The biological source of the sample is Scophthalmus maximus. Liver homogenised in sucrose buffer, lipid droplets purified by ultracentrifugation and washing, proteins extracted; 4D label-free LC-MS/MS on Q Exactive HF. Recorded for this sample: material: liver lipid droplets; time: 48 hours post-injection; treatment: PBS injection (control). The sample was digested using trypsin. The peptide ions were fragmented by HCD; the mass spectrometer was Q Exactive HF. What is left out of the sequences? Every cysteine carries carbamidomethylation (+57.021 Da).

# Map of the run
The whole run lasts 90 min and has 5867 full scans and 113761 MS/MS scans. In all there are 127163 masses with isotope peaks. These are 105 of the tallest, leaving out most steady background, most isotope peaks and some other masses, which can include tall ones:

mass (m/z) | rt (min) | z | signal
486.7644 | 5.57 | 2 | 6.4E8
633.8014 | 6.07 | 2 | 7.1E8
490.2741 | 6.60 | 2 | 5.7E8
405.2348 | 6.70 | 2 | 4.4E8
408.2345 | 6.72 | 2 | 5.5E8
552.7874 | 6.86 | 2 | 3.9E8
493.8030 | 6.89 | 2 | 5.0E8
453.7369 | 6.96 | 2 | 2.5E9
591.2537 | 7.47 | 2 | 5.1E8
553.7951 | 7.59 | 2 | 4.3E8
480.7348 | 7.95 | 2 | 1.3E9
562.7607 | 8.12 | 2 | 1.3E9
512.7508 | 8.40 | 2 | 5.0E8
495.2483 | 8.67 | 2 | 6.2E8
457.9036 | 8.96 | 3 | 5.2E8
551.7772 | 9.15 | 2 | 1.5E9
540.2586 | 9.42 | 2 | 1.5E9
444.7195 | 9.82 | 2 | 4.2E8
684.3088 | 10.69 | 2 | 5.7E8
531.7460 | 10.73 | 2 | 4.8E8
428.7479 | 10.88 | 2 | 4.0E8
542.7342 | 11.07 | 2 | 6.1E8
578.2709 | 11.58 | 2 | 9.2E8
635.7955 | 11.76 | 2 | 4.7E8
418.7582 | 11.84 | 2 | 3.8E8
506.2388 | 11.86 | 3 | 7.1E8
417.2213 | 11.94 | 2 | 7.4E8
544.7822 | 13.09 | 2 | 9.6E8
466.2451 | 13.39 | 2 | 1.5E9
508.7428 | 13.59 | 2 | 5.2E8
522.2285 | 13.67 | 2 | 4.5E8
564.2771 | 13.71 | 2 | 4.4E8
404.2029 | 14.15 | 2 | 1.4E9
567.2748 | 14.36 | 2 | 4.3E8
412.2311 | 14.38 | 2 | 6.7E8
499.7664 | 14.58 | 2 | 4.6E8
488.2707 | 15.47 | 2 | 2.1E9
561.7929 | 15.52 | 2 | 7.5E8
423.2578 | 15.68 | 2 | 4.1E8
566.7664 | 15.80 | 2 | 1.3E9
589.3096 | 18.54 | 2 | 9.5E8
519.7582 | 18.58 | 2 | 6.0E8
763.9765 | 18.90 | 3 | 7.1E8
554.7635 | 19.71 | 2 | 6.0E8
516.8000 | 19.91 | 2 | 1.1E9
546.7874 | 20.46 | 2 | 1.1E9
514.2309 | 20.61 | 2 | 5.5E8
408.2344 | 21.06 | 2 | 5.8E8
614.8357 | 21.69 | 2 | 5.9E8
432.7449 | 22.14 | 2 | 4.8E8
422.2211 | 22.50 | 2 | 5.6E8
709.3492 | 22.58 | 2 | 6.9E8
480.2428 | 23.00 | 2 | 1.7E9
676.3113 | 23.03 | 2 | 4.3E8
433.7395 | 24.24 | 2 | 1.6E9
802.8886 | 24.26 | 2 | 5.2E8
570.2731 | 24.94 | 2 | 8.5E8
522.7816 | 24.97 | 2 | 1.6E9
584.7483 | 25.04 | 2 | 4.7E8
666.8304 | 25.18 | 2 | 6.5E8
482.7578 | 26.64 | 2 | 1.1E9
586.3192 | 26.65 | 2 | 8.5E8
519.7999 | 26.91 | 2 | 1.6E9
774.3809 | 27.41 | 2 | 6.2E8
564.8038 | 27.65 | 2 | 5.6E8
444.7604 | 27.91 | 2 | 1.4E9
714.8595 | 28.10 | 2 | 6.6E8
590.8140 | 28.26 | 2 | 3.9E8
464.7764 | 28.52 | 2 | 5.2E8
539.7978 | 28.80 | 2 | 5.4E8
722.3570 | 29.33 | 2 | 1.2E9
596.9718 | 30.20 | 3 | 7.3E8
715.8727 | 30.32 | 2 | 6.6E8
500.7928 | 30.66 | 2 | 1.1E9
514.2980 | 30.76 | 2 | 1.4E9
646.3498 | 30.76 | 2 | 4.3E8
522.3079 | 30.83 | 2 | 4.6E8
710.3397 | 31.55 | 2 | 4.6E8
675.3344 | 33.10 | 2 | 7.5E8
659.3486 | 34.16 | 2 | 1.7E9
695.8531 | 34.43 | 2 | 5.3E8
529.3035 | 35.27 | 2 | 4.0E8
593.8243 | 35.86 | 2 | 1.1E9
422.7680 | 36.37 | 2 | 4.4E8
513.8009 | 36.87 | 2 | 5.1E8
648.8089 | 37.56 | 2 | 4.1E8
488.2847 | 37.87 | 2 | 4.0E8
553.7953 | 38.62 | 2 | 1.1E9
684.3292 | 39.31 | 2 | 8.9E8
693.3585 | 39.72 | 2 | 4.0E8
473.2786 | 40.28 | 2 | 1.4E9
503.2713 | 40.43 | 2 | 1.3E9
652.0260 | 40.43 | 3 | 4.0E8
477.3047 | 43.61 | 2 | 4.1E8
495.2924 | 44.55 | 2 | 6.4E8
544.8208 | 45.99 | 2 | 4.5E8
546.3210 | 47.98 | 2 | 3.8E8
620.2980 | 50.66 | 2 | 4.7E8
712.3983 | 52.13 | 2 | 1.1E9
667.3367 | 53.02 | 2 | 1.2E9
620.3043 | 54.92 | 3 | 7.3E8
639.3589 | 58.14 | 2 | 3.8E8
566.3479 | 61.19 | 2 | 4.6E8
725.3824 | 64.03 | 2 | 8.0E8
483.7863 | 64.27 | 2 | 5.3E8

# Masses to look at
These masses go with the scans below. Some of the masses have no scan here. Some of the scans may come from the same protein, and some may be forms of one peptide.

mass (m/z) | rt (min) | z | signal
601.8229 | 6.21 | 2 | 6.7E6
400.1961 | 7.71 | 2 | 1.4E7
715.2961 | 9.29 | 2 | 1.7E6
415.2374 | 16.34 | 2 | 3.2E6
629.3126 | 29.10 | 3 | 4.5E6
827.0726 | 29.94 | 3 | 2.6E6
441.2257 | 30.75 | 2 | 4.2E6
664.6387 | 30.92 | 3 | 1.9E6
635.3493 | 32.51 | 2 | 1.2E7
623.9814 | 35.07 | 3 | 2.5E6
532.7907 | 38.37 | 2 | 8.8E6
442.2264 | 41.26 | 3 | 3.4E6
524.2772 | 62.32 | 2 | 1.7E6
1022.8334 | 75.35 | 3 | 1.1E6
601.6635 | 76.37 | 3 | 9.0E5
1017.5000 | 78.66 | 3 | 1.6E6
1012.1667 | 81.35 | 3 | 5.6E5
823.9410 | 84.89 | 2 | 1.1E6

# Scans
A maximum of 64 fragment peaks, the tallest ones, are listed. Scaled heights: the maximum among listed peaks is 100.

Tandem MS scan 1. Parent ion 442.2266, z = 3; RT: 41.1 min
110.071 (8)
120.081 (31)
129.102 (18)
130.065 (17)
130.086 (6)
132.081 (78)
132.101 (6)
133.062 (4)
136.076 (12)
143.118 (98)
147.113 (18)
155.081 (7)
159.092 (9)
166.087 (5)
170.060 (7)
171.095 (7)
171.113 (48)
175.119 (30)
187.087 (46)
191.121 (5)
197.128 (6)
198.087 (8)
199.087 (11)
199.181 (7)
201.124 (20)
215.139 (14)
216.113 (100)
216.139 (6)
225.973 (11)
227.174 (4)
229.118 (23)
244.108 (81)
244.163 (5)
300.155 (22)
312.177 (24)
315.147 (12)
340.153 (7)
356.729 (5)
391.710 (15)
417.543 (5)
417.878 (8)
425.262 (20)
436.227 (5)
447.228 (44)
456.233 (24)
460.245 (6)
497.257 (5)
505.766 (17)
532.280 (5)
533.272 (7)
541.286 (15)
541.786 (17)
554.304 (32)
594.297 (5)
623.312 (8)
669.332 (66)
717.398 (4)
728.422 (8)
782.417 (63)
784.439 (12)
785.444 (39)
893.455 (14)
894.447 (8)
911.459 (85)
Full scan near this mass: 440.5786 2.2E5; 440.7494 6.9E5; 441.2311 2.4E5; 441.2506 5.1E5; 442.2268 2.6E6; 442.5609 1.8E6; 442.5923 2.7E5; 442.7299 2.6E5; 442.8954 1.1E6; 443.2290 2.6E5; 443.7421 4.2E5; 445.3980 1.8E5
What it could be:
#1 GWAVELDELHR, secure
Protein: alanine transaminase (SMAX5B_009256, A0A2U9C1I3)
Ions assigned: 216.113 [a2], 143.118 [internal AV-28], 911.459 [y7], 244.108 [b2], 669.332 [y5], 782.417 [y6], 171.113 [internal AV], 447.228 [y7-18^2], 554.304 [y4], 175.119 [y1], 312.177 [y2], 456.233 [y7^2], 229.118 [internal VE], 300.155 [internal AVE], 201.124 [internal VE-28], 425.262 [y3], 505.766 [y8^2], 541.786 [y9^2 isotope], 541.286 [y9^2], 391.710 [y6^2], 893.455 [y7-18], 315.147 [b3], 159.092 [imm W], 110.071 [imm H], 497.257 [y8-17^2], 532.280 [y9-18^2], 436.227 [p-18^3]

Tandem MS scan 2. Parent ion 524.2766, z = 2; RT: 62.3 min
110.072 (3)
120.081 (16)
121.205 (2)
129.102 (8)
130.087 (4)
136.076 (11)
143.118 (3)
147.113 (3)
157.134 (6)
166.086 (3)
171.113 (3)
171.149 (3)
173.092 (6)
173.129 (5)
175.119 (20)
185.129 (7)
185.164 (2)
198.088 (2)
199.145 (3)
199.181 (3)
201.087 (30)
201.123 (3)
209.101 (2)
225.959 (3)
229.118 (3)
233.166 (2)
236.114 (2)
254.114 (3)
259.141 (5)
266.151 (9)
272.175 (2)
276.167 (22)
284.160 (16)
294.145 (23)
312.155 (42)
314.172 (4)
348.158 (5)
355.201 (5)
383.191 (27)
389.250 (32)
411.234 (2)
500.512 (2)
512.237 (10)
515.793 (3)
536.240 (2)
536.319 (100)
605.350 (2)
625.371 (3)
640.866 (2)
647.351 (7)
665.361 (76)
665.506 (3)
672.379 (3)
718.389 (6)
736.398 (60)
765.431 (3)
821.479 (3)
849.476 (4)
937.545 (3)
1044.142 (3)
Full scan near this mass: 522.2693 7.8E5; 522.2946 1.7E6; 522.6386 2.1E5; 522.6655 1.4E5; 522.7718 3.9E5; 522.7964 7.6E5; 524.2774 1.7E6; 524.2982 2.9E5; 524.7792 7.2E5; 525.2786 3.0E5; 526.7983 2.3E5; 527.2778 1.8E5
What it could be:
#1 [-17.0265]-QSIAEFITR, secure
Protein: alanine transaminase (SMAX5B_009256, A0A2U9C1I3)
Ions assigned: 536.319 [y4], 665.361 [y5], 736.398 [y6], 312.155 [b3], 389.250 [y3], 201.087 [internal AE], 383.191 [b4], 294.145 [b3-18], 276.167 [y2], 175.119 [y1], 284.160 [a3], 120.081 [imm F], 512.237 [b5], 185.129 [internal IA], 647.351 [y5-18], 718.389 [y6-18], 173.092 [internal AE-28], 157.134 [internal IA-28], 348.158 [internal AEF], 259.141 [y2-17], 173.129 [internal SI-28], 314.172 [internal IAE], 849.476 [y7], 201.123 [internal SI]

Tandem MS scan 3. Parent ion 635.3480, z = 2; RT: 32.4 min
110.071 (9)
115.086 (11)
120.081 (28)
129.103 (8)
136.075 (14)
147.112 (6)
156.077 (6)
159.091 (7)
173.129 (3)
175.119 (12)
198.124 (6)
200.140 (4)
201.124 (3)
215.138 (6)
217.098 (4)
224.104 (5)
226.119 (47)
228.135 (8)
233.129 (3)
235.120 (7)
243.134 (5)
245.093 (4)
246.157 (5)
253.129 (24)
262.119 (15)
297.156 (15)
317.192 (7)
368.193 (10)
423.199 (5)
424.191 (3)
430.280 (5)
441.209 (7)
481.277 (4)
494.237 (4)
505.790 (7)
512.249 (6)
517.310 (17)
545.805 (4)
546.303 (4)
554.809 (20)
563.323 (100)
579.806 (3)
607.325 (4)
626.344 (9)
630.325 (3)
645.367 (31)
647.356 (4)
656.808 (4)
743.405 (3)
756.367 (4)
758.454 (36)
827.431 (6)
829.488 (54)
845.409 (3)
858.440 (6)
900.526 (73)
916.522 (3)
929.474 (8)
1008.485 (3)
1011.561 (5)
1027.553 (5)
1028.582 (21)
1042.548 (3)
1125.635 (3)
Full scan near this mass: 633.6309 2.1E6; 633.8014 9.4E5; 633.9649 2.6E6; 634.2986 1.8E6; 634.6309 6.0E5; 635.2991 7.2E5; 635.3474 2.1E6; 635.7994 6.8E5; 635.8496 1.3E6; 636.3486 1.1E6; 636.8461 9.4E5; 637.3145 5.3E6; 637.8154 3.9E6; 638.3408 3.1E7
What it could be:
#1 GSPQAALQSLAAR, secure
Protein: alanine transaminase (SMAX5B_009256, A0A2U9C1I3)
Ions assigned: 563.323 [y11^2], 900.526 [y9], 829.488 [y8], 226.119 [internal PQ], 758.454 [y7], 645.367 [y6], 1028.582 [y10], 554.809 [y11-17^2], 517.310 [y5], 297.156 [internal PQA], 175.119 [y1], 368.193 [internal PQAA], 626.344 [p-18^2], 441.209 [b5], 505.790 [y10-18^2], 317.192 [y3], 198.124 [internal PQ-28], 512.249 [b6], 423.199 [b5-18], 1011.561 [y10-17], 430.280 [y4], 246.157 [y2], 224.104 [b3-18], 494.237 [b6-18], 481.277 [internal PQAAL], 607.325 [b7-18], 201.124 [internal SL], 1125.635 [y11], 173.129 [internal SL-28]

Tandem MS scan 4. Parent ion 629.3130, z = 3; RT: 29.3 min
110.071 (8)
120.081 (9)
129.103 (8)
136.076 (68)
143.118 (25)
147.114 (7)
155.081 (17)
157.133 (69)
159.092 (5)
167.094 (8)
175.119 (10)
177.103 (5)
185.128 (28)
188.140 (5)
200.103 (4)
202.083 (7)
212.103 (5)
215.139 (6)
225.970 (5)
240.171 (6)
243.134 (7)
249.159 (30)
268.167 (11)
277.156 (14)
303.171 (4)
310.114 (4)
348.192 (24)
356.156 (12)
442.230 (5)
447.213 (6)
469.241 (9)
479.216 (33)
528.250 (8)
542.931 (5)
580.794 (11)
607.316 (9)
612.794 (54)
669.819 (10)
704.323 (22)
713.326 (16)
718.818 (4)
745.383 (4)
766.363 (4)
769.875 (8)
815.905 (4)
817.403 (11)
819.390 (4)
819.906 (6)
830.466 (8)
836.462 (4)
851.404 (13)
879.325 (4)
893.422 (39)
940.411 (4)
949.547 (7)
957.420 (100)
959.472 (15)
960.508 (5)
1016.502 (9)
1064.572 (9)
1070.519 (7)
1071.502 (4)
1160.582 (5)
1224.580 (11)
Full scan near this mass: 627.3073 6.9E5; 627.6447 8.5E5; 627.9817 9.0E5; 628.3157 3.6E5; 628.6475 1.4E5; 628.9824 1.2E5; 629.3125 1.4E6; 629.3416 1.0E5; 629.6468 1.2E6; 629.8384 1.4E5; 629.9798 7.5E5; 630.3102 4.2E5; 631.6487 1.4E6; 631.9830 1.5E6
What it could be:
#1 AIYLSNPGIPTGHM[+15.9949]QDR, secure
Protein: alanine transaminase (SMAX5B_009256, A0A2U9C1I3)
Ions assigned: 957.420 [y8], 157.133 [a2], 136.076 [imm Y], 612.794 [y11^2], 893.422 [y8-64], 479.216 [y8^2], 249.159 [internal IY-28], 185.128 [b2], 348.192 [b3], 704.323 [y13-18^2], 155.081 [internal PG], 713.326 [y13^2], 277.156 [internal IY], 851.404 [y15^2], 356.156 [internal SNPG], 1224.580 [y11], 268.167 [internal PGI], 580.794 [y11-64^2], 175.119 [y1], 669.819 [y12^2], 769.875 [y14^2], 110.071 [imm H], 202.083 [internal SN], 447.213 [y8-64^2], 1160.582 [y11-64], 212.103 [internal NP]

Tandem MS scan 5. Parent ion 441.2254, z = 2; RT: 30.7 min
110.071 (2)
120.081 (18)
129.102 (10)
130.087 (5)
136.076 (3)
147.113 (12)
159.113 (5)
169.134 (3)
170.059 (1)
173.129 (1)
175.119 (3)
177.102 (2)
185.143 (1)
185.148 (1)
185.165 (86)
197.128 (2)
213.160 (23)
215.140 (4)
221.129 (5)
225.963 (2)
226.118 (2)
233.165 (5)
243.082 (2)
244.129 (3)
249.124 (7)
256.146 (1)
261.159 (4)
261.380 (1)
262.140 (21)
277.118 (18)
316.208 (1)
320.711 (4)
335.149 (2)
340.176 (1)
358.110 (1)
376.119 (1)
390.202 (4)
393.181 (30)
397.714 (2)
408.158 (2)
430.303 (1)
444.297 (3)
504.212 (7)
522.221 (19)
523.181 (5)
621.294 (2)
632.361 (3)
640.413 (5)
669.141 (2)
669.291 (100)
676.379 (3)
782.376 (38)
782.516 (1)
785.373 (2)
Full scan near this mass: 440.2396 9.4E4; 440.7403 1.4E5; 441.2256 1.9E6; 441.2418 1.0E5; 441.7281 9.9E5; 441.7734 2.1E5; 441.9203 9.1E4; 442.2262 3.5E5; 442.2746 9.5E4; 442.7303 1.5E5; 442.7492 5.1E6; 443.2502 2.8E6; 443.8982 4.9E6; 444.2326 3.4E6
What it could be:
#1 VLFEMDK, secure
Protein: alanine transaminase (SMAX5B_009256, A0A2U9C1I3)
Ions assigned: 669.291 [y5], 185.165 [a2], 782.376 [y6], 393.181 [y3], 213.160 [b2], 262.140 [y2], 522.221 [y4], 277.118 [internal FE], 120.081 [imm F], 147.113 [y1], 129.102 [y1-18], 504.212 [y4-18], 249.124 [internal FE-28], 130.087 [y1-17], 233.165 [internal LF-28], 261.159 [internal LF], 390.202 [internal LFE], 244.129 [y2-18], 335.149 [y5^2], 408.158 [internal FEM], 376.119 [internal EMD]

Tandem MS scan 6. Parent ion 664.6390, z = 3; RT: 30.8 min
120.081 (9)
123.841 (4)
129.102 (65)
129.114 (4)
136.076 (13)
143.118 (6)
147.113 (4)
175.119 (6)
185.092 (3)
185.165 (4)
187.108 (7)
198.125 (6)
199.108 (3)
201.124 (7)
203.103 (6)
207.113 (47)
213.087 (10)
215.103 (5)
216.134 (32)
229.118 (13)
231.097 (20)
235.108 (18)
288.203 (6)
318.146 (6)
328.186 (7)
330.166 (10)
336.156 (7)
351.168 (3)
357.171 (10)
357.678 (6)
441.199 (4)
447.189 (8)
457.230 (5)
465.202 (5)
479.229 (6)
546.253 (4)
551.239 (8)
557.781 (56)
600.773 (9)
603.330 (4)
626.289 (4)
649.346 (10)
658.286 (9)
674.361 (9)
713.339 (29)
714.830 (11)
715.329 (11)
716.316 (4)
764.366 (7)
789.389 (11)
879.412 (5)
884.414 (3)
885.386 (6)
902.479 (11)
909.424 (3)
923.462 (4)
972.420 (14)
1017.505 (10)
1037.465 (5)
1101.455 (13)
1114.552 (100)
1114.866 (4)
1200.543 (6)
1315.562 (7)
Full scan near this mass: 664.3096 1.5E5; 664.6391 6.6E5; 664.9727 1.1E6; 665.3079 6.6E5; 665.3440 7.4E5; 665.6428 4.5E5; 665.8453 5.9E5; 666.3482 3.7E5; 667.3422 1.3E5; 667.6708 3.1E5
What it could be:
#1 SFTEVIDVESGDPHGAGM[+15.9949]K, secure
Protein: alanine transaminase (SMAX5B_009256, A0A2U9C1I3)
Ions assigned: 129.102 [y1-18], 207.113 [a2], 713.339 [y7], 235.108 [b2], 972.420 [y10], 1101.455 [y11], 715.329 [y14^2 isotope], 714.830 [y14^2], 649.346 [y7-64], 357.171 [y7^2], 330.166 [internal TEV], 120.081 [imm F], 600.773 [y12^2], 658.286 [y13^2], 551.239 [y11^2], 447.189 [b4-18], 1315.562 [y13], 764.366 [y15^2], 328.186 [internal VID], 336.156 [b3], 885.386 [y9], 318.146 [b3-18], 1200.543 [y12], 479.229 [y5], 457.230 [internal EVID], 879.412 [y17^2], 1037.465 [y11-64], 465.202 [b4], 626.289 [y13-64^2], 147.113 [y1], 546.253 [b5-18], 351.168 [y3]

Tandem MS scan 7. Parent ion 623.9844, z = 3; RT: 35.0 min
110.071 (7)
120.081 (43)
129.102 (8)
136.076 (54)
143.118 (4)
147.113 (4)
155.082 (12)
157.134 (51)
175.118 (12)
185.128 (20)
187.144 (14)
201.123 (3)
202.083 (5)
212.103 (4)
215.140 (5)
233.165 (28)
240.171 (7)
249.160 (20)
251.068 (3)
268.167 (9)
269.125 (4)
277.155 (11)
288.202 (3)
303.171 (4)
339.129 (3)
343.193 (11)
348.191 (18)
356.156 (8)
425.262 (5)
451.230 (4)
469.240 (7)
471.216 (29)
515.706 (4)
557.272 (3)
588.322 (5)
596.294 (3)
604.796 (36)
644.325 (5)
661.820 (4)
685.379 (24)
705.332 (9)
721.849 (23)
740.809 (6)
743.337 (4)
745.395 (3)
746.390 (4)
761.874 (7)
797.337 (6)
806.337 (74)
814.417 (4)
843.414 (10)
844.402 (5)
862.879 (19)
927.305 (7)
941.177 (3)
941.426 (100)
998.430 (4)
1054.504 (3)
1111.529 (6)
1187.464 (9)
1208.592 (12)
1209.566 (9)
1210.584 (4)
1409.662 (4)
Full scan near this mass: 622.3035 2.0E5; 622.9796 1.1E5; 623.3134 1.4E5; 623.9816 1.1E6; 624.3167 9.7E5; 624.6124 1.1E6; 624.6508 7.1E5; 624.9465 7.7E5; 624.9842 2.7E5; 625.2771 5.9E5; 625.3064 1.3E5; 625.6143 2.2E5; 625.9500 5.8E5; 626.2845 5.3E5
Against scan 4, this peptide measures about 15.99 Da lighter. Recurring here: scan 4's b2, b3 and y1. Shifted by that mass, divided by the ion's charge: scan 4's y8 to 941.426, y8^2 to 471.216, y11 to 1208.592, y11^2 to 604.796, y12^2 to 661.820.
What it could be:
#1 AIYLSNPGIPTGHMQDR, probable
Protein: alanine transaminase (SMAX5B_009256, A0A2U9C1I3)
Ions assigned: 941.426 [y8], 136.076 [imm Y], 157.134 [a2], 604.796 [y11^2], 471.216 [y8^2], 249.160 [internal IY-28], 185.128 [b2], 348.191 [b3], 155.082 [internal PG], 1208.592 [y11], 175.118 [y1], 277.155 [internal IY], 843.414 [y15^2], 705.332 [y13^2], 268.167 [internal PGI], 356.156 [internal SNPG], 110.071 [imm H], 761.874 [y14^2], 1111.529 [y10], 202.083 [internal SN], 212.103 [internal NP], 269.125 [internal NPG], 661.820 [y12^2], 1409.662 [y13], 1054.504 [y9], 201.123 [internal LS]

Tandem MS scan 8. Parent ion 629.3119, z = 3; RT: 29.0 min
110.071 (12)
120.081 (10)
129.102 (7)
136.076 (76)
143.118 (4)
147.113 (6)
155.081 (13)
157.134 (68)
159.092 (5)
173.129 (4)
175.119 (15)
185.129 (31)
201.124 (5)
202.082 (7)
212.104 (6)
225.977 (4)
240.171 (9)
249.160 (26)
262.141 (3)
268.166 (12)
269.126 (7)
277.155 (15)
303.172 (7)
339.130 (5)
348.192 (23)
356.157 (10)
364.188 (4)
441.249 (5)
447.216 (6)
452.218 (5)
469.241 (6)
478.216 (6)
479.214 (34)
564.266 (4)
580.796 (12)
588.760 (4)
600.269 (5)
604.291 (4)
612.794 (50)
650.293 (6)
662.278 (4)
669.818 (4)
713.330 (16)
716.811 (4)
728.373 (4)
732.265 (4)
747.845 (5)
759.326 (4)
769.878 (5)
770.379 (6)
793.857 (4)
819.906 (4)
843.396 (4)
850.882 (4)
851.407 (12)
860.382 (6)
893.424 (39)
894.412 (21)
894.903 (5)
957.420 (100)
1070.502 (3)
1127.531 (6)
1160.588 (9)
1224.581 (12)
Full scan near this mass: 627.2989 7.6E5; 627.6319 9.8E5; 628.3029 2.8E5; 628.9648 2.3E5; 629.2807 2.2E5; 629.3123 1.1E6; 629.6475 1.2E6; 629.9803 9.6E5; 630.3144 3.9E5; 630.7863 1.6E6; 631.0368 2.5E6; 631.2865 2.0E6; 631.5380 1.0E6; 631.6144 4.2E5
The same precursor as scan 4 and at about the same time. Shared peaks include scan 4's y8, y8^2, y11, y11^2, y12^2, y13^2, y14^2 and y15^2.
What it could be:
#1 AIYLSNPGIPTGHM[+15.9949]QDR, secure
Protein: alanine transaminase (SMAX5B_009256, A0A2U9C1I3)
Ions assigned: 957.420 [y8], 136.076 [imm Y], 157.134 [a2], 612.794 [y11^2], 893.424 [y8-64], 479.214 [y8^2], 185.129 [b2], 249.160 [internal IY-28], 348.192 [b3], 713.330 [y13^2], 277.155 [internal IY], 175.119 [y1], 155.081 [internal PG], 268.166 [internal PGI], 851.407 [y15^2], 580.796 [y11-64^2], 110.071 [imm H], 1224.581 [y11], 356.157 [internal SNPG], 1160.588 [y11-64], 269.126 [internal NPG], 202.082 [internal SN], 447.216 [y8-64^2], 770.379 [y14^2 isotope], 212.104 [internal NP], 1127.531 [y10], 769.878 [y14^2], 201.124 [internal LS], 173.129 [internal LS-28], 364.188 [internal YLS], 759.326 [y6], 669.818 [y12^2], 564.266 [y10^2], 1070.502 [y9]

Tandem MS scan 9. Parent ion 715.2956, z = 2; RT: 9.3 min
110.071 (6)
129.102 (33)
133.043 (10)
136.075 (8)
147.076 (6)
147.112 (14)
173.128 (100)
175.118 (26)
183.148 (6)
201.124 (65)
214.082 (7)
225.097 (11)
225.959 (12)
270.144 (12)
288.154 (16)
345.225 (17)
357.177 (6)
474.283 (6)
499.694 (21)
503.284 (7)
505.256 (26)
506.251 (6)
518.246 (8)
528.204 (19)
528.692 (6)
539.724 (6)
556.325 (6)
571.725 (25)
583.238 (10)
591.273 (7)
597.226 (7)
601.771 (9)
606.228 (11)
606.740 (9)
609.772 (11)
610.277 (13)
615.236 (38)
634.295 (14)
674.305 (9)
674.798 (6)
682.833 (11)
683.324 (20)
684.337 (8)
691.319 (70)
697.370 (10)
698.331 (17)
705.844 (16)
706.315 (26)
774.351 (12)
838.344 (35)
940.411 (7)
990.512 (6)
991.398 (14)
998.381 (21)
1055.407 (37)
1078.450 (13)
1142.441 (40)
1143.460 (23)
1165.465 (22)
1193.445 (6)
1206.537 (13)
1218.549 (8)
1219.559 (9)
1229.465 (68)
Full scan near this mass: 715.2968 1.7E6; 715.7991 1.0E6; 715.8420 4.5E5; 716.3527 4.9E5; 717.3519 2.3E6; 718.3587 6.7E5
What it could be:
#1 SLSSGCM[+15.9949]GECGLR, secure
Protein: alanine transaminase (SMAX5B_009256, A0A2U9C1I3)
Ions assigned: 173.128 [a2], 691.319 [y6], 1229.465 [y11], 201.124 [b2], 1142.441 [y10], 615.236 [y11^2], 1055.407 [y9], 838.344 [y7], 175.118 [y1], 505.256 [y4], 571.725 [y10^2], 1165.465 [y11-64], 998.381 [y8], 499.694 [y8^2], 528.204 [y9^2], 345.225 [y3], 288.154 [b3], 634.295 [y5], 270.144 [b3-18], 774.351 [y7-64], 606.228 [y11-18^2], 583.238 [y11-64^2], 133.043 [imm C(cam)], 539.724 [y10-64^2], 357.177 [b4-18]

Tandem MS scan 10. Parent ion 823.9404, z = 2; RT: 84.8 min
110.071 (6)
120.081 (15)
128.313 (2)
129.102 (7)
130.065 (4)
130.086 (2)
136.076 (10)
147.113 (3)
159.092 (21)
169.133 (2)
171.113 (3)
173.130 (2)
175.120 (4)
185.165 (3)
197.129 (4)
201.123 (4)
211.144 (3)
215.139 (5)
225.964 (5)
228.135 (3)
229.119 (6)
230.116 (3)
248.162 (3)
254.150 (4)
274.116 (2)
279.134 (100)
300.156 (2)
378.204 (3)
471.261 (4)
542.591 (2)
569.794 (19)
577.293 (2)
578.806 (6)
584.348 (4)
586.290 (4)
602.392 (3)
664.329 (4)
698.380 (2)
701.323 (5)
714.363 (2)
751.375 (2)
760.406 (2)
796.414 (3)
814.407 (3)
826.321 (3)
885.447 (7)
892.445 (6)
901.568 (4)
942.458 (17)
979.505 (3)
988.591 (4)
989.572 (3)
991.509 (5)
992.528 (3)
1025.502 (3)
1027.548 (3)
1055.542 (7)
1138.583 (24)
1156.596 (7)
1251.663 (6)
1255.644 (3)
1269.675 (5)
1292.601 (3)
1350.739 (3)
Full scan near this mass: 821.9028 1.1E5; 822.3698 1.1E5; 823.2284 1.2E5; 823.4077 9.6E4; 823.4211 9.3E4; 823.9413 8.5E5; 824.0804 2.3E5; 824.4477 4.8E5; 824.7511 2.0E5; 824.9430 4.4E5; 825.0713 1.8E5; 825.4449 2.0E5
What it could be:
#1 LPM[+15.9949]LLDDAGLTLVPY, secure
Protein: alanine transaminase (SMAX5B_009256, A0A2U9C1I3)
Ions assigned: 279.134 [y2], 1138.583 [b11-18], 942.458 [b9], 136.076 [imm Y], 1156.596 [b11], 885.447 [b8], 1055.542 [b10], 1251.663 [b12-18], 229.119 [internal LD], 701.323 [internal PM[+15.9949]LLDD], 215.139 [internal LT], 1269.675 [b12], 201.123 [internal LD-28], 586.290 [internal PM[+15.9949]LLD], 197.129 [internal VP], 584.348 [b5], 471.261 [b4], 1027.548 [a10], 378.204 [y3], 814.407 [b7], 1350.739 [b13-18], 171.113 [internal GL], 211.144 [b2], 169.133 [internal VP-28]

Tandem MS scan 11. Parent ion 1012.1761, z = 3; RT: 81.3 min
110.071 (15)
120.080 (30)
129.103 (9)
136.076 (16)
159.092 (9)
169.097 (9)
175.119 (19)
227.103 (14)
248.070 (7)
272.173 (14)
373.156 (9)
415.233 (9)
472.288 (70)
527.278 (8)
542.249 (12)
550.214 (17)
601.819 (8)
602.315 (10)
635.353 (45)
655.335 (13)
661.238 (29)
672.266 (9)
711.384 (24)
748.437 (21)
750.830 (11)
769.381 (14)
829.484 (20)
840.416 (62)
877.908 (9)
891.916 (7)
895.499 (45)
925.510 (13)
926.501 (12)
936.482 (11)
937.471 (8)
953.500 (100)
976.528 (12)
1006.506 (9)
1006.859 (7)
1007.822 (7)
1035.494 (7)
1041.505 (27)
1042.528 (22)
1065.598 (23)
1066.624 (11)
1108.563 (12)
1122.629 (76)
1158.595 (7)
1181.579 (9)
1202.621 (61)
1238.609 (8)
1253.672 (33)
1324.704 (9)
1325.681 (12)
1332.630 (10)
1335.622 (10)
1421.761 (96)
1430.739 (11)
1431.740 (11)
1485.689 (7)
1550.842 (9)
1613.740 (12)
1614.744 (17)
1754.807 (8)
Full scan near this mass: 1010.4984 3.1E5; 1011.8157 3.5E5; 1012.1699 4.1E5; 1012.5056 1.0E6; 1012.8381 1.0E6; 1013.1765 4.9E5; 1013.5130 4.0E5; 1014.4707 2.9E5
What it could be:
#1 AWHFLNALPGMSCQPAMGGIFLYPSLR, probable
Protein: alanine transaminase (SMAX5B_009256, A0A2U9C1I3)
Ions assigned: 953.500 [b8], 1421.761 [y13], 1122.629 [y10], 472.288 [y4], 840.416 [b7], 895.499 [y7], 635.353 [y5], 1253.672 [y11], 120.080 [imm F], 1041.505 [y19^2], 711.384 [y13^2], 1065.598 [y9], 748.437 [y6], 175.119 [y1], 1614.744 [b14 isotope], 136.076 [imm Y], 110.071 [imm H], 769.381 [b6], 925.510 [a8], 655.335 [b5], 1613.740 [b14], 542.249 [b4], 936.482 [b8-17], 373.156 [internal PGMS], 169.097 [internal PA], 159.092 [imm W], 1006.506 [p-17^3], 1324.704 [y12], 1181.579 [y22-18^2], 1238.609 [b11], 248.070 [internal SC], 1485.689 [b13]

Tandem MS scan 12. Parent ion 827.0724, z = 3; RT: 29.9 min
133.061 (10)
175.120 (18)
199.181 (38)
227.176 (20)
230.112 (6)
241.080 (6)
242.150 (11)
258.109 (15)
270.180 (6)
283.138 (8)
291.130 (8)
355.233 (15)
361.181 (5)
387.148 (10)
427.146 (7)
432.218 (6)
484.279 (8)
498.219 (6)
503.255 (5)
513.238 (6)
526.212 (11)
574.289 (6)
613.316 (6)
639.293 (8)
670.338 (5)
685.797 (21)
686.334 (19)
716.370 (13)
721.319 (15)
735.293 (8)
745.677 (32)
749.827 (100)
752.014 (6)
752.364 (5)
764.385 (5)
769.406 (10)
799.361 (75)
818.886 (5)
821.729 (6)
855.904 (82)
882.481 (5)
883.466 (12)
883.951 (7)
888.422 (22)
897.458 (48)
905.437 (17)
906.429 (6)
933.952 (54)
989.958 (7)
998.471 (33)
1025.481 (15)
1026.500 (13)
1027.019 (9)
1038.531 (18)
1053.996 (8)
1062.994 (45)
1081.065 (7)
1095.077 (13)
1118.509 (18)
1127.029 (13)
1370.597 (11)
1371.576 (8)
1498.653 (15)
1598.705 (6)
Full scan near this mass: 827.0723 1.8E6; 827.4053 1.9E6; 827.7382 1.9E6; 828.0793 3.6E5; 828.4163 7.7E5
What it could be:
#1 LLQEEGVIVGAGCQHGDAAAAAADR, secure
Protein: alanine transaminase (SMAX5B_009256, A0A2U9C1I3)
Ions assigned: 749.827 [y16^2], 855.904 [y18^2], 799.361 [y17^2], 933.952 [y20^2], 1062.994 [y22^2], 199.181 [a2], 998.471 [y21^2], 888.422 [y10], 685.797 [y14^2], 227.176 [b2], 175.120 [y1], 1118.509 [y23-17^2], 905.437 [y19^2], 355.233 [b3], 258.109 [internal QE], 1498.653 [y16], 1025.481 [y11], 721.319 [y15^2], 1127.029 [y23^2], 716.370 [y8], 242.150 [internal LQ], 1370.597 [y14], 769.406 [b7], 484.279 [b4], 1053.996 [y22-18^2], 989.958 [y21-17^2], 432.218 [y4], 270.180 [internal GVI], 613.316 [b5], 574.289 [y6], 230.112 [internal QE-28], 513.238 [y11^2], 503.255 [y5], 882.481 [b8], 670.338 [b6], 361.181 [y3]

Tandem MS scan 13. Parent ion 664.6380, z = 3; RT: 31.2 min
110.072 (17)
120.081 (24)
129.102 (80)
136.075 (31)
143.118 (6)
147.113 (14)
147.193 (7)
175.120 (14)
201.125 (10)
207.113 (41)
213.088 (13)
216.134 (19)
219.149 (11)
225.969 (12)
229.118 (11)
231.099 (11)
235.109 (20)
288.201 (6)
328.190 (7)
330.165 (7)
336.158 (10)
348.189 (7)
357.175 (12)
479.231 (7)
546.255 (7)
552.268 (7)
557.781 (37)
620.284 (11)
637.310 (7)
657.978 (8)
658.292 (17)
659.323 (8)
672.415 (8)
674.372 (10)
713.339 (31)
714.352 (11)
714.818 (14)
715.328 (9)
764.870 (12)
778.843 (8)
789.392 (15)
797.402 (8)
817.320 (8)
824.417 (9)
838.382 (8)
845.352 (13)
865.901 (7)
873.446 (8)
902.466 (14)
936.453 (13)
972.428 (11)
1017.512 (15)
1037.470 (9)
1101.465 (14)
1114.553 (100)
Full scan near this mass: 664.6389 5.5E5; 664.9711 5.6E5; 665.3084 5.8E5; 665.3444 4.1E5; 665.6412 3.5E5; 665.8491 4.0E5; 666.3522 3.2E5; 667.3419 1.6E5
The same precursor as scan 6 and at about the same time. The peaks in common include scan 6's y1, y5, y7, y7^2, y10, y11, y13^2 and y14^2.
What it could be:
#1 SFTEVIDVESGDPHGAGM[+15.9949]K, secure
Protein: alanine transaminase (SMAX5B_009256, A0A2U9C1I3)
Ions assigned: 129.102 [y1-18], 207.113 [a2], 713.339 [y7], 120.081 [imm F], 235.109 [b2], 658.292 [y13^2], 110.072 [imm H], 714.818 [y14^2], 147.113 [y1], 1101.465 [y11], 357.175 [y7^2], 972.428 [y10], 336.158 [b3], 1037.470 [y11-64], 873.446 [b8-18], 328.190 [internal VID], 330.165 [internal TEV], 479.231 [y5], 546.255 [b5-18]

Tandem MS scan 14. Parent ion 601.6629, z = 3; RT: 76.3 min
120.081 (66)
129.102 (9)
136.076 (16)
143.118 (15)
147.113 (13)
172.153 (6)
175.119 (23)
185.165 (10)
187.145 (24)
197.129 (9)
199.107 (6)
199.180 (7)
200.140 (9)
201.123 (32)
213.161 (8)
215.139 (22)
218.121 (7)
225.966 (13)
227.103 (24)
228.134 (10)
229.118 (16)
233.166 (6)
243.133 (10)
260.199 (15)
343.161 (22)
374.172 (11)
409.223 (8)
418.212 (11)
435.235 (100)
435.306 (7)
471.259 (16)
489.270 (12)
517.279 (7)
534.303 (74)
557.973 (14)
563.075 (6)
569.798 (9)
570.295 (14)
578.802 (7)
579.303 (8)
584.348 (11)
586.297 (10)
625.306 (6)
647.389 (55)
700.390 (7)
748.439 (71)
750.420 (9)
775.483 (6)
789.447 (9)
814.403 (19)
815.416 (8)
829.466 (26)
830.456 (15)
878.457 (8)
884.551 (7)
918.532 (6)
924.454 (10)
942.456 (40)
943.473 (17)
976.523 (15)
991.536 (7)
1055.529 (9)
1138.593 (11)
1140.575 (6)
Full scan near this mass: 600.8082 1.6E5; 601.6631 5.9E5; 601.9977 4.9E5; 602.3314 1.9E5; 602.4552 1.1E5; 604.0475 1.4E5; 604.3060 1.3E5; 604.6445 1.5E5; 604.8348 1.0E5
Compared with scan 10, the neutral mass is about 156.10 Da heavier. Shared peaks include scan 10's b4, b5, b7, b9 and b10. Moved by the same mass: scan 10's y2 to 435.235 (y3 here), y3 to 534.303 (y4 here).
What it could be:
#1 LPM[+15.9949]LLDDAGLTLVPYR, secure
Protein: alanine transaminase (SMAX5B_009256, A0A2U9C1I3)
Ions assigned: 435.235 [y3], 534.303 [y4], 748.439 [y6], 647.389 [y5], 942.456 [b9], 201.123 [internal LD-28], 187.145 [internal LT-28], 175.119 [y1], 215.139 [internal LT], 814.403 [b7], 471.259 [b4], 229.118 [internal LD], 136.076 [imm Y], 1138.593 [b11-18], 584.348 [b5], 418.212 [y3-17], 185.165 [internal LV-28], 924.454 [b9-18], 197.129 [internal VP], 1055.529 [b10], 878.457 [b9-64], 213.161 [internal LV], 218.121 [y3^2], 517.279 [y4-17], 918.532 [y8]

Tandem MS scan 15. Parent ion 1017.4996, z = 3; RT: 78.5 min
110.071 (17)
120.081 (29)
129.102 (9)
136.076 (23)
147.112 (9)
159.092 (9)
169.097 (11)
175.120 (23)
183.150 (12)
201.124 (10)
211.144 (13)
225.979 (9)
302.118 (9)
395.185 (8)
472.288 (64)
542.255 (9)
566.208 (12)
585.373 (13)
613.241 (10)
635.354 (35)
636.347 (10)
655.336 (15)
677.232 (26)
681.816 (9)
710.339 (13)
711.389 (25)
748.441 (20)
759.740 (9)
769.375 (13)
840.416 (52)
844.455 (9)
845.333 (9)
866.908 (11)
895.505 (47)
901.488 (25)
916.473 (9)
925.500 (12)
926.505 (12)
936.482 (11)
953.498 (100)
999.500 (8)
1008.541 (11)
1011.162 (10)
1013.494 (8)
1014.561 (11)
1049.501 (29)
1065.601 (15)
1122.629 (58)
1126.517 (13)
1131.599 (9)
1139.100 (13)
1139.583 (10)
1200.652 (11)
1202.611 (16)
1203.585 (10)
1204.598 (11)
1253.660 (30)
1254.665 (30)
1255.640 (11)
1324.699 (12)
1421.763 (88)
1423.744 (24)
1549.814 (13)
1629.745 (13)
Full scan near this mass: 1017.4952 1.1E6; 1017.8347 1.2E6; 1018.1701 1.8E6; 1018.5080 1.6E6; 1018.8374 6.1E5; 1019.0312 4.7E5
Relative to scan 11, this peptide measures about 15.97 Da heavier. The peaks in common include scan 11's y6, y7, y9, y10, y11, y12, y13 and y13^2. Moved by the same mass, divided by the ion's charge: scan 11's b14 to 1629.745, y19^2 to 1049.501.
What it could be:
#1 AWHFLNALPGM[+15.9949]SCQPAMGGIFLYPSLR, secure
Protein: alanine transaminase (SMAX5B_009256, A0A2U9C1I3)
Ions assigned: 953.498 [b8], 1421.763 [y13], 472.288 [y4], 1122.629 [y10], 840.416 [b7], 895.505 [y7], 635.354 [y5], 1254.665 [y11 isotope], 1253.660 [y11], 1049.501 [y19^2], 120.081 [imm F], 711.389 [y13^2], 175.120 [y1], 136.076 [imm Y], 748.441 [y6], 110.071 [imm H], 1065.601 [y9], 655.336 [b5], 1629.745 [b14], 211.144 [internal LP], 769.375 [b6], 1549.814 [y14], 926.505 [a8 isotope], 1324.699 [y12], 183.150 [internal LP-28], 925.500 [a8], 169.097 [internal PA], 936.482 [b8-17], 201.124 [internal SL], 302.118 [internal PGM[+15.9949]], 542.255 [b4], 159.092 [imm W], 395.185 [b3]

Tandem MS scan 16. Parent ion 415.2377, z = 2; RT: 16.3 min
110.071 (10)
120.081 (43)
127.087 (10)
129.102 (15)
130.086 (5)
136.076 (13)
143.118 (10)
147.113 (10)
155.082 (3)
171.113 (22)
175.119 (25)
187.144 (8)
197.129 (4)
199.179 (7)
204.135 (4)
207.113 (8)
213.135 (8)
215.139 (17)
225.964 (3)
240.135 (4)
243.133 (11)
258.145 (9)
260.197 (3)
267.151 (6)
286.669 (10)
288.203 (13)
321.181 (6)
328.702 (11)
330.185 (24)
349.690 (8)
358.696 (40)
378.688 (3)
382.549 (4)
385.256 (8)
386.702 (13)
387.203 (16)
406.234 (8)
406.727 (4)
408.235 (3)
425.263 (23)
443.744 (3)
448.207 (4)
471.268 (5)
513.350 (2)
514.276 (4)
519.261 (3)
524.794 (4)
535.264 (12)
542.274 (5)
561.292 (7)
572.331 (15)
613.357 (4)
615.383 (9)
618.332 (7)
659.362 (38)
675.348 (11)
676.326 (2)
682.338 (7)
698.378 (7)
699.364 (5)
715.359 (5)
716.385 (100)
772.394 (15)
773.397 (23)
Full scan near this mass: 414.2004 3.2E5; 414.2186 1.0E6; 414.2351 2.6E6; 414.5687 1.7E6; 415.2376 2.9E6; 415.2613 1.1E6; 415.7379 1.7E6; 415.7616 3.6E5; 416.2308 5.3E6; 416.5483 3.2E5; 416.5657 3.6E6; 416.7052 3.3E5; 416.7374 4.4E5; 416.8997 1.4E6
What it could be:
#1 LGSFHLR, secure
Protein: alanine transaminase (SMAX5B_009256, A0A2U9C1I3)
Ions assigned: 716.385 [y6], 120.081 [imm F], 358.696 [y6^2], 659.362 [y5], 175.119 [y1], 330.185 [y5^2], 425.263 [y3], 171.113 [b2], 387.203 [b4-18], 572.331 [y4], 288.203 [y2], 110.071 [imm H], 286.669 [y4^2], 143.118 [a2], 258.145 [b3], 406.234 [p-18^2], 349.690 [y6-18^2], 698.378 [y6-18], 321.181 [y5-18^2], 699.364 [y6-17], 542.274 [b5], 514.276 [a5], 240.135 [b3-18], 406.727 [p-17^2], 408.235 [y3-17]

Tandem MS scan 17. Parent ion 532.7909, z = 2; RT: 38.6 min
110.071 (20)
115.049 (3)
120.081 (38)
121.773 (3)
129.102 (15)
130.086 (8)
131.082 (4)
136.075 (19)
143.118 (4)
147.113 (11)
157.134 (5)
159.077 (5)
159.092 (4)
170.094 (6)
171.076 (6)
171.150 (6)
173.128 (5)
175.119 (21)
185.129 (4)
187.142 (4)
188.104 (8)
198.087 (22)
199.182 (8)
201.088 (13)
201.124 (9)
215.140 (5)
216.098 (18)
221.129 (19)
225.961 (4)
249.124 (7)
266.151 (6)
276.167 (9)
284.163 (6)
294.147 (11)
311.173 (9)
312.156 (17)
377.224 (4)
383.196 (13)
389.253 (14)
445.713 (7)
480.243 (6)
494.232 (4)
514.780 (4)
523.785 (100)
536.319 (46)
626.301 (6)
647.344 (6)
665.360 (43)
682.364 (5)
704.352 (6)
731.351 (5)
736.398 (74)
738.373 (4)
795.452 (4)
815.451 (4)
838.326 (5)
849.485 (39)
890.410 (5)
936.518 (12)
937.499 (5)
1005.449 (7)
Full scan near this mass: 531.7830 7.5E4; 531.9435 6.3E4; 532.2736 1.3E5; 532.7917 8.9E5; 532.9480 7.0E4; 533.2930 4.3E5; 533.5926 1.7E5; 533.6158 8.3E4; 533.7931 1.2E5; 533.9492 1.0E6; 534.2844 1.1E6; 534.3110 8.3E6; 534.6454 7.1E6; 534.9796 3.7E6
Compared with scan 2, this peptide measures about 17.03 Da heavier. Shared peaks include that scan's y1, y2, y3, y4, y5, y6 and y7.
What it could be:
#1 QSIAEFITR, secure
Protein: alanine transaminase (SMAX5B_009256, A0A2U9C1I3)
Ions assigned: 523.785 [p-18^2], 736.398 [y6], 536.319 [y4], 665.360 [y5], 849.485 [y7], 120.081 [imm F], 198.087 [b2-18], 175.119 [y1], 216.098 [b2], 312.156 [b3-17], 389.253 [y3], 201.088 [internal AE], 383.196 [b4-17], 936.518 [y8], 311.173 [b3-18], 276.167 [y2], 201.124 [internal SI], 188.104 [a2], 647.344 [y5-18], 157.134 [internal IA-28], 173.128 [internal SI-28], 215.140 [internal IT], 185.129 [internal IA]

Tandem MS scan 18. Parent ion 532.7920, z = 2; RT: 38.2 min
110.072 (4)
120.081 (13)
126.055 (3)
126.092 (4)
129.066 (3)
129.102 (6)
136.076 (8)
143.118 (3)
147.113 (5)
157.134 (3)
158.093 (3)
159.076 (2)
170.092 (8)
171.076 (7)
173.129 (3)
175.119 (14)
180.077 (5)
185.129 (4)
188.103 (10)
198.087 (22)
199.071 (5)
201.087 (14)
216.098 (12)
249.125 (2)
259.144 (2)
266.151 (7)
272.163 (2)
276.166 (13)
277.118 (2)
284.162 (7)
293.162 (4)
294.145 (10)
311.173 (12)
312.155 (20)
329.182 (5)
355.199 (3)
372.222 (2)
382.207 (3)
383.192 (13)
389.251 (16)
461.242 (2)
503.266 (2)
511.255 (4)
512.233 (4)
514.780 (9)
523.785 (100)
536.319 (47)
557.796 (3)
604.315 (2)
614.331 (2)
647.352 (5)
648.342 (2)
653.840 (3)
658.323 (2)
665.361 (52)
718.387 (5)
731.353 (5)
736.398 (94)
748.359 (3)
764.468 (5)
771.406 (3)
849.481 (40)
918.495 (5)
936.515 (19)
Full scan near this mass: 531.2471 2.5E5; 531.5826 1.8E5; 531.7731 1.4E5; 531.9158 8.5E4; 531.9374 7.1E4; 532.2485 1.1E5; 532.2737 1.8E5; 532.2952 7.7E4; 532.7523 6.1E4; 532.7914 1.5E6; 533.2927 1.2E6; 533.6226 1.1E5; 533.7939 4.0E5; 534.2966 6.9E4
The same precursor as scan 17 and at about the same time. The peaks in common include scan 17's y1, y2, y3, y4, y5, y6, y7 and y8.
What it could be:
#1 QSIAEFITR, secure
Protein: alanine transaminase (SMAX5B_009256, A0A2U9C1I3)
Ions assigned: 523.785 [p-18^2], 736.398 [y6], 665.361 [y5], 536.319 [y4], 849.481 [y7], 198.087 [b2-18], 312.155 [b3-17], 936.515 [y8], 389.251 [y3], 201.087 [internal AE], 175.119 [y1], 276.166 [y2], 120.081 [imm F], 383.192 [b4-17], 216.098 [b2], 311.173 [b3-18], 188.103 [a2], 918.495 [y8-18], 647.352 [y5-18], 329.182 [b3], 199.071 [b2-17], 718.387 [y6-18], 511.255 [b5-18], 512.233 [b5-17], 185.129 [internal IA], 771.406 [b7-18], 157.134 [internal IA-28], 158.093 [y1-17], 382.207 [b4-18], 272.163 [internal SIA], 658.323 [b6-18], 249.125 [internal EF-28], 372.222 [y3-17], 461.242 [internal IAEF], 277.118 [internal EF]

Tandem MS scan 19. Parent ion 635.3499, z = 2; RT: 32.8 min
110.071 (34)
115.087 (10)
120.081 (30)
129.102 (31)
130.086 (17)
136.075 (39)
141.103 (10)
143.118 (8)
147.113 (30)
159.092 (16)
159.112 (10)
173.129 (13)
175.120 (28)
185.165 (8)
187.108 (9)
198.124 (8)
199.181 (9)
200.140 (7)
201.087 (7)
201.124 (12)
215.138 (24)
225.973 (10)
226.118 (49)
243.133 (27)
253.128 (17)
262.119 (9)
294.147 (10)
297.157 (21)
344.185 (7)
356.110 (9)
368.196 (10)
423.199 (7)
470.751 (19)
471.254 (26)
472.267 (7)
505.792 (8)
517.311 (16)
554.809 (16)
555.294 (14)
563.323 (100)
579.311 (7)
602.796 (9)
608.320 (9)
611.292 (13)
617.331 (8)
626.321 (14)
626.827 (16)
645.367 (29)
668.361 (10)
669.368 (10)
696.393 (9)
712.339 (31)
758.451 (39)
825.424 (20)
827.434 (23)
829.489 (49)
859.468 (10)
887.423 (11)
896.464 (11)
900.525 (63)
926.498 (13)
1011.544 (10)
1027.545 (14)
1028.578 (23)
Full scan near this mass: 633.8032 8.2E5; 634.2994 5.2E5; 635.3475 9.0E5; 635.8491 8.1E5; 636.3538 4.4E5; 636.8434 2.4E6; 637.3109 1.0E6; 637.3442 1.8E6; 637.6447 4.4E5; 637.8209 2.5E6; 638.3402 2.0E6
The same precursor as scan 3 and at about the same time. The peaks in common include scan 3's y1, y5, y6, y7, y8, y9, y10 and y11^2.
What it could be:
#1 GSPQAALQSLAAR, secure
Protein: alanine transaminase (SMAX5B_009256, A0A2U9C1I3)
Ions assigned: 563.323 [y11^2], 900.525 [y9], 829.489 [y8], 758.451 [y7], 645.367 [y6], 175.120 [y1], 1028.578 [y10], 297.157 [internal PQA], 554.809 [y11-17^2], 517.311 [y5], 505.792 [y10-18^2], 423.199 [b5-18]

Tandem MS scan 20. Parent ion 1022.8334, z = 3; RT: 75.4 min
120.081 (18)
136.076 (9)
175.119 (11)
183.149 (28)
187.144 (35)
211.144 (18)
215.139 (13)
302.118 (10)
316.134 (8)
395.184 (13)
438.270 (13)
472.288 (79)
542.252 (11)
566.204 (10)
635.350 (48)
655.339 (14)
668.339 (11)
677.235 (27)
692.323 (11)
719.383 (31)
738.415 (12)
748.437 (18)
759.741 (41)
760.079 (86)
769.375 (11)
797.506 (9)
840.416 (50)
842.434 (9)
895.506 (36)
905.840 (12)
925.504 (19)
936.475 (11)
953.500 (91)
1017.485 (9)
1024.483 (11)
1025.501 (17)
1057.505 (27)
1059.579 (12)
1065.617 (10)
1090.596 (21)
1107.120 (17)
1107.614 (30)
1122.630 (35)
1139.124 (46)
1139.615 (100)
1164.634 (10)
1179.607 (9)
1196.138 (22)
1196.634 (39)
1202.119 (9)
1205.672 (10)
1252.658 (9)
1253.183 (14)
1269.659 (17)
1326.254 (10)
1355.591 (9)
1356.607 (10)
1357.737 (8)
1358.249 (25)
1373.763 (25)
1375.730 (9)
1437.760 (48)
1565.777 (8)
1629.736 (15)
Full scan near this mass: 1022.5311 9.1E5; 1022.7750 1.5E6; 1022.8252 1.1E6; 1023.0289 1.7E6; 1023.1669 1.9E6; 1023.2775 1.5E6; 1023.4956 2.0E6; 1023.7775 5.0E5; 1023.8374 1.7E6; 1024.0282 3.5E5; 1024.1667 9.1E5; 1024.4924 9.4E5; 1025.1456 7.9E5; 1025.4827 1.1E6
Relative to scan 15, the neutral mass is about 16.00 Da heavier. Shared peaks include scan 15's b14, y1, y4, y5, y6, y7, y9 and y10. Shifted by that mass, divided by the ion's charge: scan 15's y11 to 1269.659, y13 to 1437.760, y13^2 to 719.383, y19^2 to 1057.505.
What it could be:
#1 AWHFLNALPGM[+15.9949]SCQPAM[+15.9949]GGIFLYPSLR, secure
Protein: alanine transaminase (SMAX5B_009256, A0A2U9C1I3)
Ions assigned: 953.500 [b8], 472.288 [y4], 840.416 [b7], 1437.760 [y13], 635.350 [y5], 895.506 [y7], 1122.630 [y10], 719.383 [y13^2], 183.149 [internal LP-28], 1057.505 [y19^2], 677.235 [internal PGM[+15.9949]SCQ], 1373.763 [y13-64], 925.504 [a8], 211.144 [internal LP], 748.437 [y6], 120.081 [imm F], 1025.501 [y19-64^2], 1269.659 [y11], 1629.736 [b14], 655.339 [b5], 395.184 [b3], 175.119 [y1], 769.375 [b6], 542.252 [b4], 936.475 [b8-17], 1065.617 [y9], 1205.672 [y11-64], 302.118 [internal PGM[+15.9949]], 136.076 [imm Y], 316.134 [internal PAM[+15.9949]]

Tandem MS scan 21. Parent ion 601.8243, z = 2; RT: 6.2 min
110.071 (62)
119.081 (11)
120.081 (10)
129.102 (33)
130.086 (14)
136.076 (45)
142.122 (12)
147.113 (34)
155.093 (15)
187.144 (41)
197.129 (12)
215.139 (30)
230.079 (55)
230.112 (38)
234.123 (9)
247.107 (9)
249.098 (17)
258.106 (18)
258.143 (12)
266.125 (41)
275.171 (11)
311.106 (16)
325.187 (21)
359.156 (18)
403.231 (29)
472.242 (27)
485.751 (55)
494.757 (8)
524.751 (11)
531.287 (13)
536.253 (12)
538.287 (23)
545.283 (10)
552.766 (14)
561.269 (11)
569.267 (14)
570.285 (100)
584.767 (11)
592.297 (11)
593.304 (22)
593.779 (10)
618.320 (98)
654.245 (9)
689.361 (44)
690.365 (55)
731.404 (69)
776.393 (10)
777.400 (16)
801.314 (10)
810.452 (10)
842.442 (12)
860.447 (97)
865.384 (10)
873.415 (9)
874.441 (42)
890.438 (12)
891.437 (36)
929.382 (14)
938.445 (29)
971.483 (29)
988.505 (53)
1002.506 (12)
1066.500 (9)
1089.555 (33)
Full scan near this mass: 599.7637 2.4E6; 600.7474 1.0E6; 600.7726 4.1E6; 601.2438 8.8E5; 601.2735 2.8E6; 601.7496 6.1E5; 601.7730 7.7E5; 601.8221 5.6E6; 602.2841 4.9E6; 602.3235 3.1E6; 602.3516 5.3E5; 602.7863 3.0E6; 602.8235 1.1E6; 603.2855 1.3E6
What it could be:
#1 ITQEISQGAQK, secure
Protein: alanine transaminase (SMAX5B_009256, A0A2U9C1I3)
Ions assigned: 618.320 [y6], 860.447 [y8], 731.404 [y7], 485.751 [y9-18^2], 988.505 [y9], 187.144 [a2], 230.112 [internal TQ], 147.113 [y1], 129.102 [y1-18], 1089.555 [y10], 215.139 [b2], 971.483 [y9-17], 403.231 [y4], 472.242 [b4], 593.304 [p-17^2], 325.187 [b3-18], 359.156 [internal TQE], 258.106 [internal QE], 130.086 [y1-17], 531.287 [y5], 842.442 [y8-18], 197.129 [b2-18], 258.143 [y2-17], 275.171 [y2], 545.283 [y10^2], 494.757 [y9^2]

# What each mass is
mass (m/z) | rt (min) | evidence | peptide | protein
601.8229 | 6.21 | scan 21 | ITQEISQGAQK | alanine transaminase (A0A2U9C1I3)
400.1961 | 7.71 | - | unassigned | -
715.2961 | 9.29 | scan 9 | SLSSGCM[+15.9949]GECGLR | alanine transaminase (A0A2U9C1I3)
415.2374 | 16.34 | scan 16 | LGSFHLR | alanine transaminase (A0A2U9C1I3)
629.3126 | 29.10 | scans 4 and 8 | AIYLSNPGIPTGHM[+15.9949]QDR | alanine transaminase (A0A2U9C1I3)
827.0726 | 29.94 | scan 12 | LLQEEGVIVGAGCQHGDAAAAAADR | alanine transaminase (A0A2U9C1I3)
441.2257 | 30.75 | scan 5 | VLFEMDK | alanine transaminase (A0A2U9C1I3)
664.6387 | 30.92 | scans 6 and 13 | SFTEVIDVESGDPHGAGM[+15.9949]K | alanine transaminase (A0A2U9C1I3)
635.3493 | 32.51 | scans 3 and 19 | GSPQAALQSLAAR | alanine transaminase (A0A2U9C1I3)
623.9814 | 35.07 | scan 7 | AIYLSNPGIPTGHMQDR | alanine transaminase (A0A2U9C1I3)
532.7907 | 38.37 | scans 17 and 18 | QSIAEFITR | alanine transaminase (A0A2U9C1I3)
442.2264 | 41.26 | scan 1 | GWAVELDELHR | alanine transaminase (A0A2U9C1I3)
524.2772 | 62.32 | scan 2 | [-17.0265]-QSIAEFITR | alanine transaminase (A0A2U9C1I3)
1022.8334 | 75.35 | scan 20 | AWHFLNALPGM[+15.9949]SCQPAM[+15.9949]GGIFLYPSLR | alanine transaminase (A0A2U9C1I3)
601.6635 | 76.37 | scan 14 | LPM[+15.9949]LLDDAGLTLVPYR | alanine transaminase (A0A2U9C1I3)
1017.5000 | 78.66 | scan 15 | AWHFLNALPGM[+15.9949]SCQPAMGGIFLYPSLR | alanine transaminase (A0A2U9C1I3)
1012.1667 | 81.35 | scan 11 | AWHFLNALPGMSCQPAMGGIFLYPSLR | alanine transaminase (A0A2U9C1I3)
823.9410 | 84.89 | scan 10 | LPM[+15.9949]LLDDAGLTLVPY | alanine transaminase (A0A2U9C1I3)

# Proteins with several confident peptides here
- Scans 1, 2, 3, 4, 5, 6, 7, 8, 9, 10, 11, 12, 13, 14, 15, 16, 17, 18, 19, 20 and 21: 13 peptides of alanine transaminase (SMAX5B_009256, A0A2U9C1I3). These scans cover residues 16-58, 115-123, 173-188, 194-204, 217-233, 273-279, 292-304, 374-400, 424-448 and 469-475 of its 509 residues.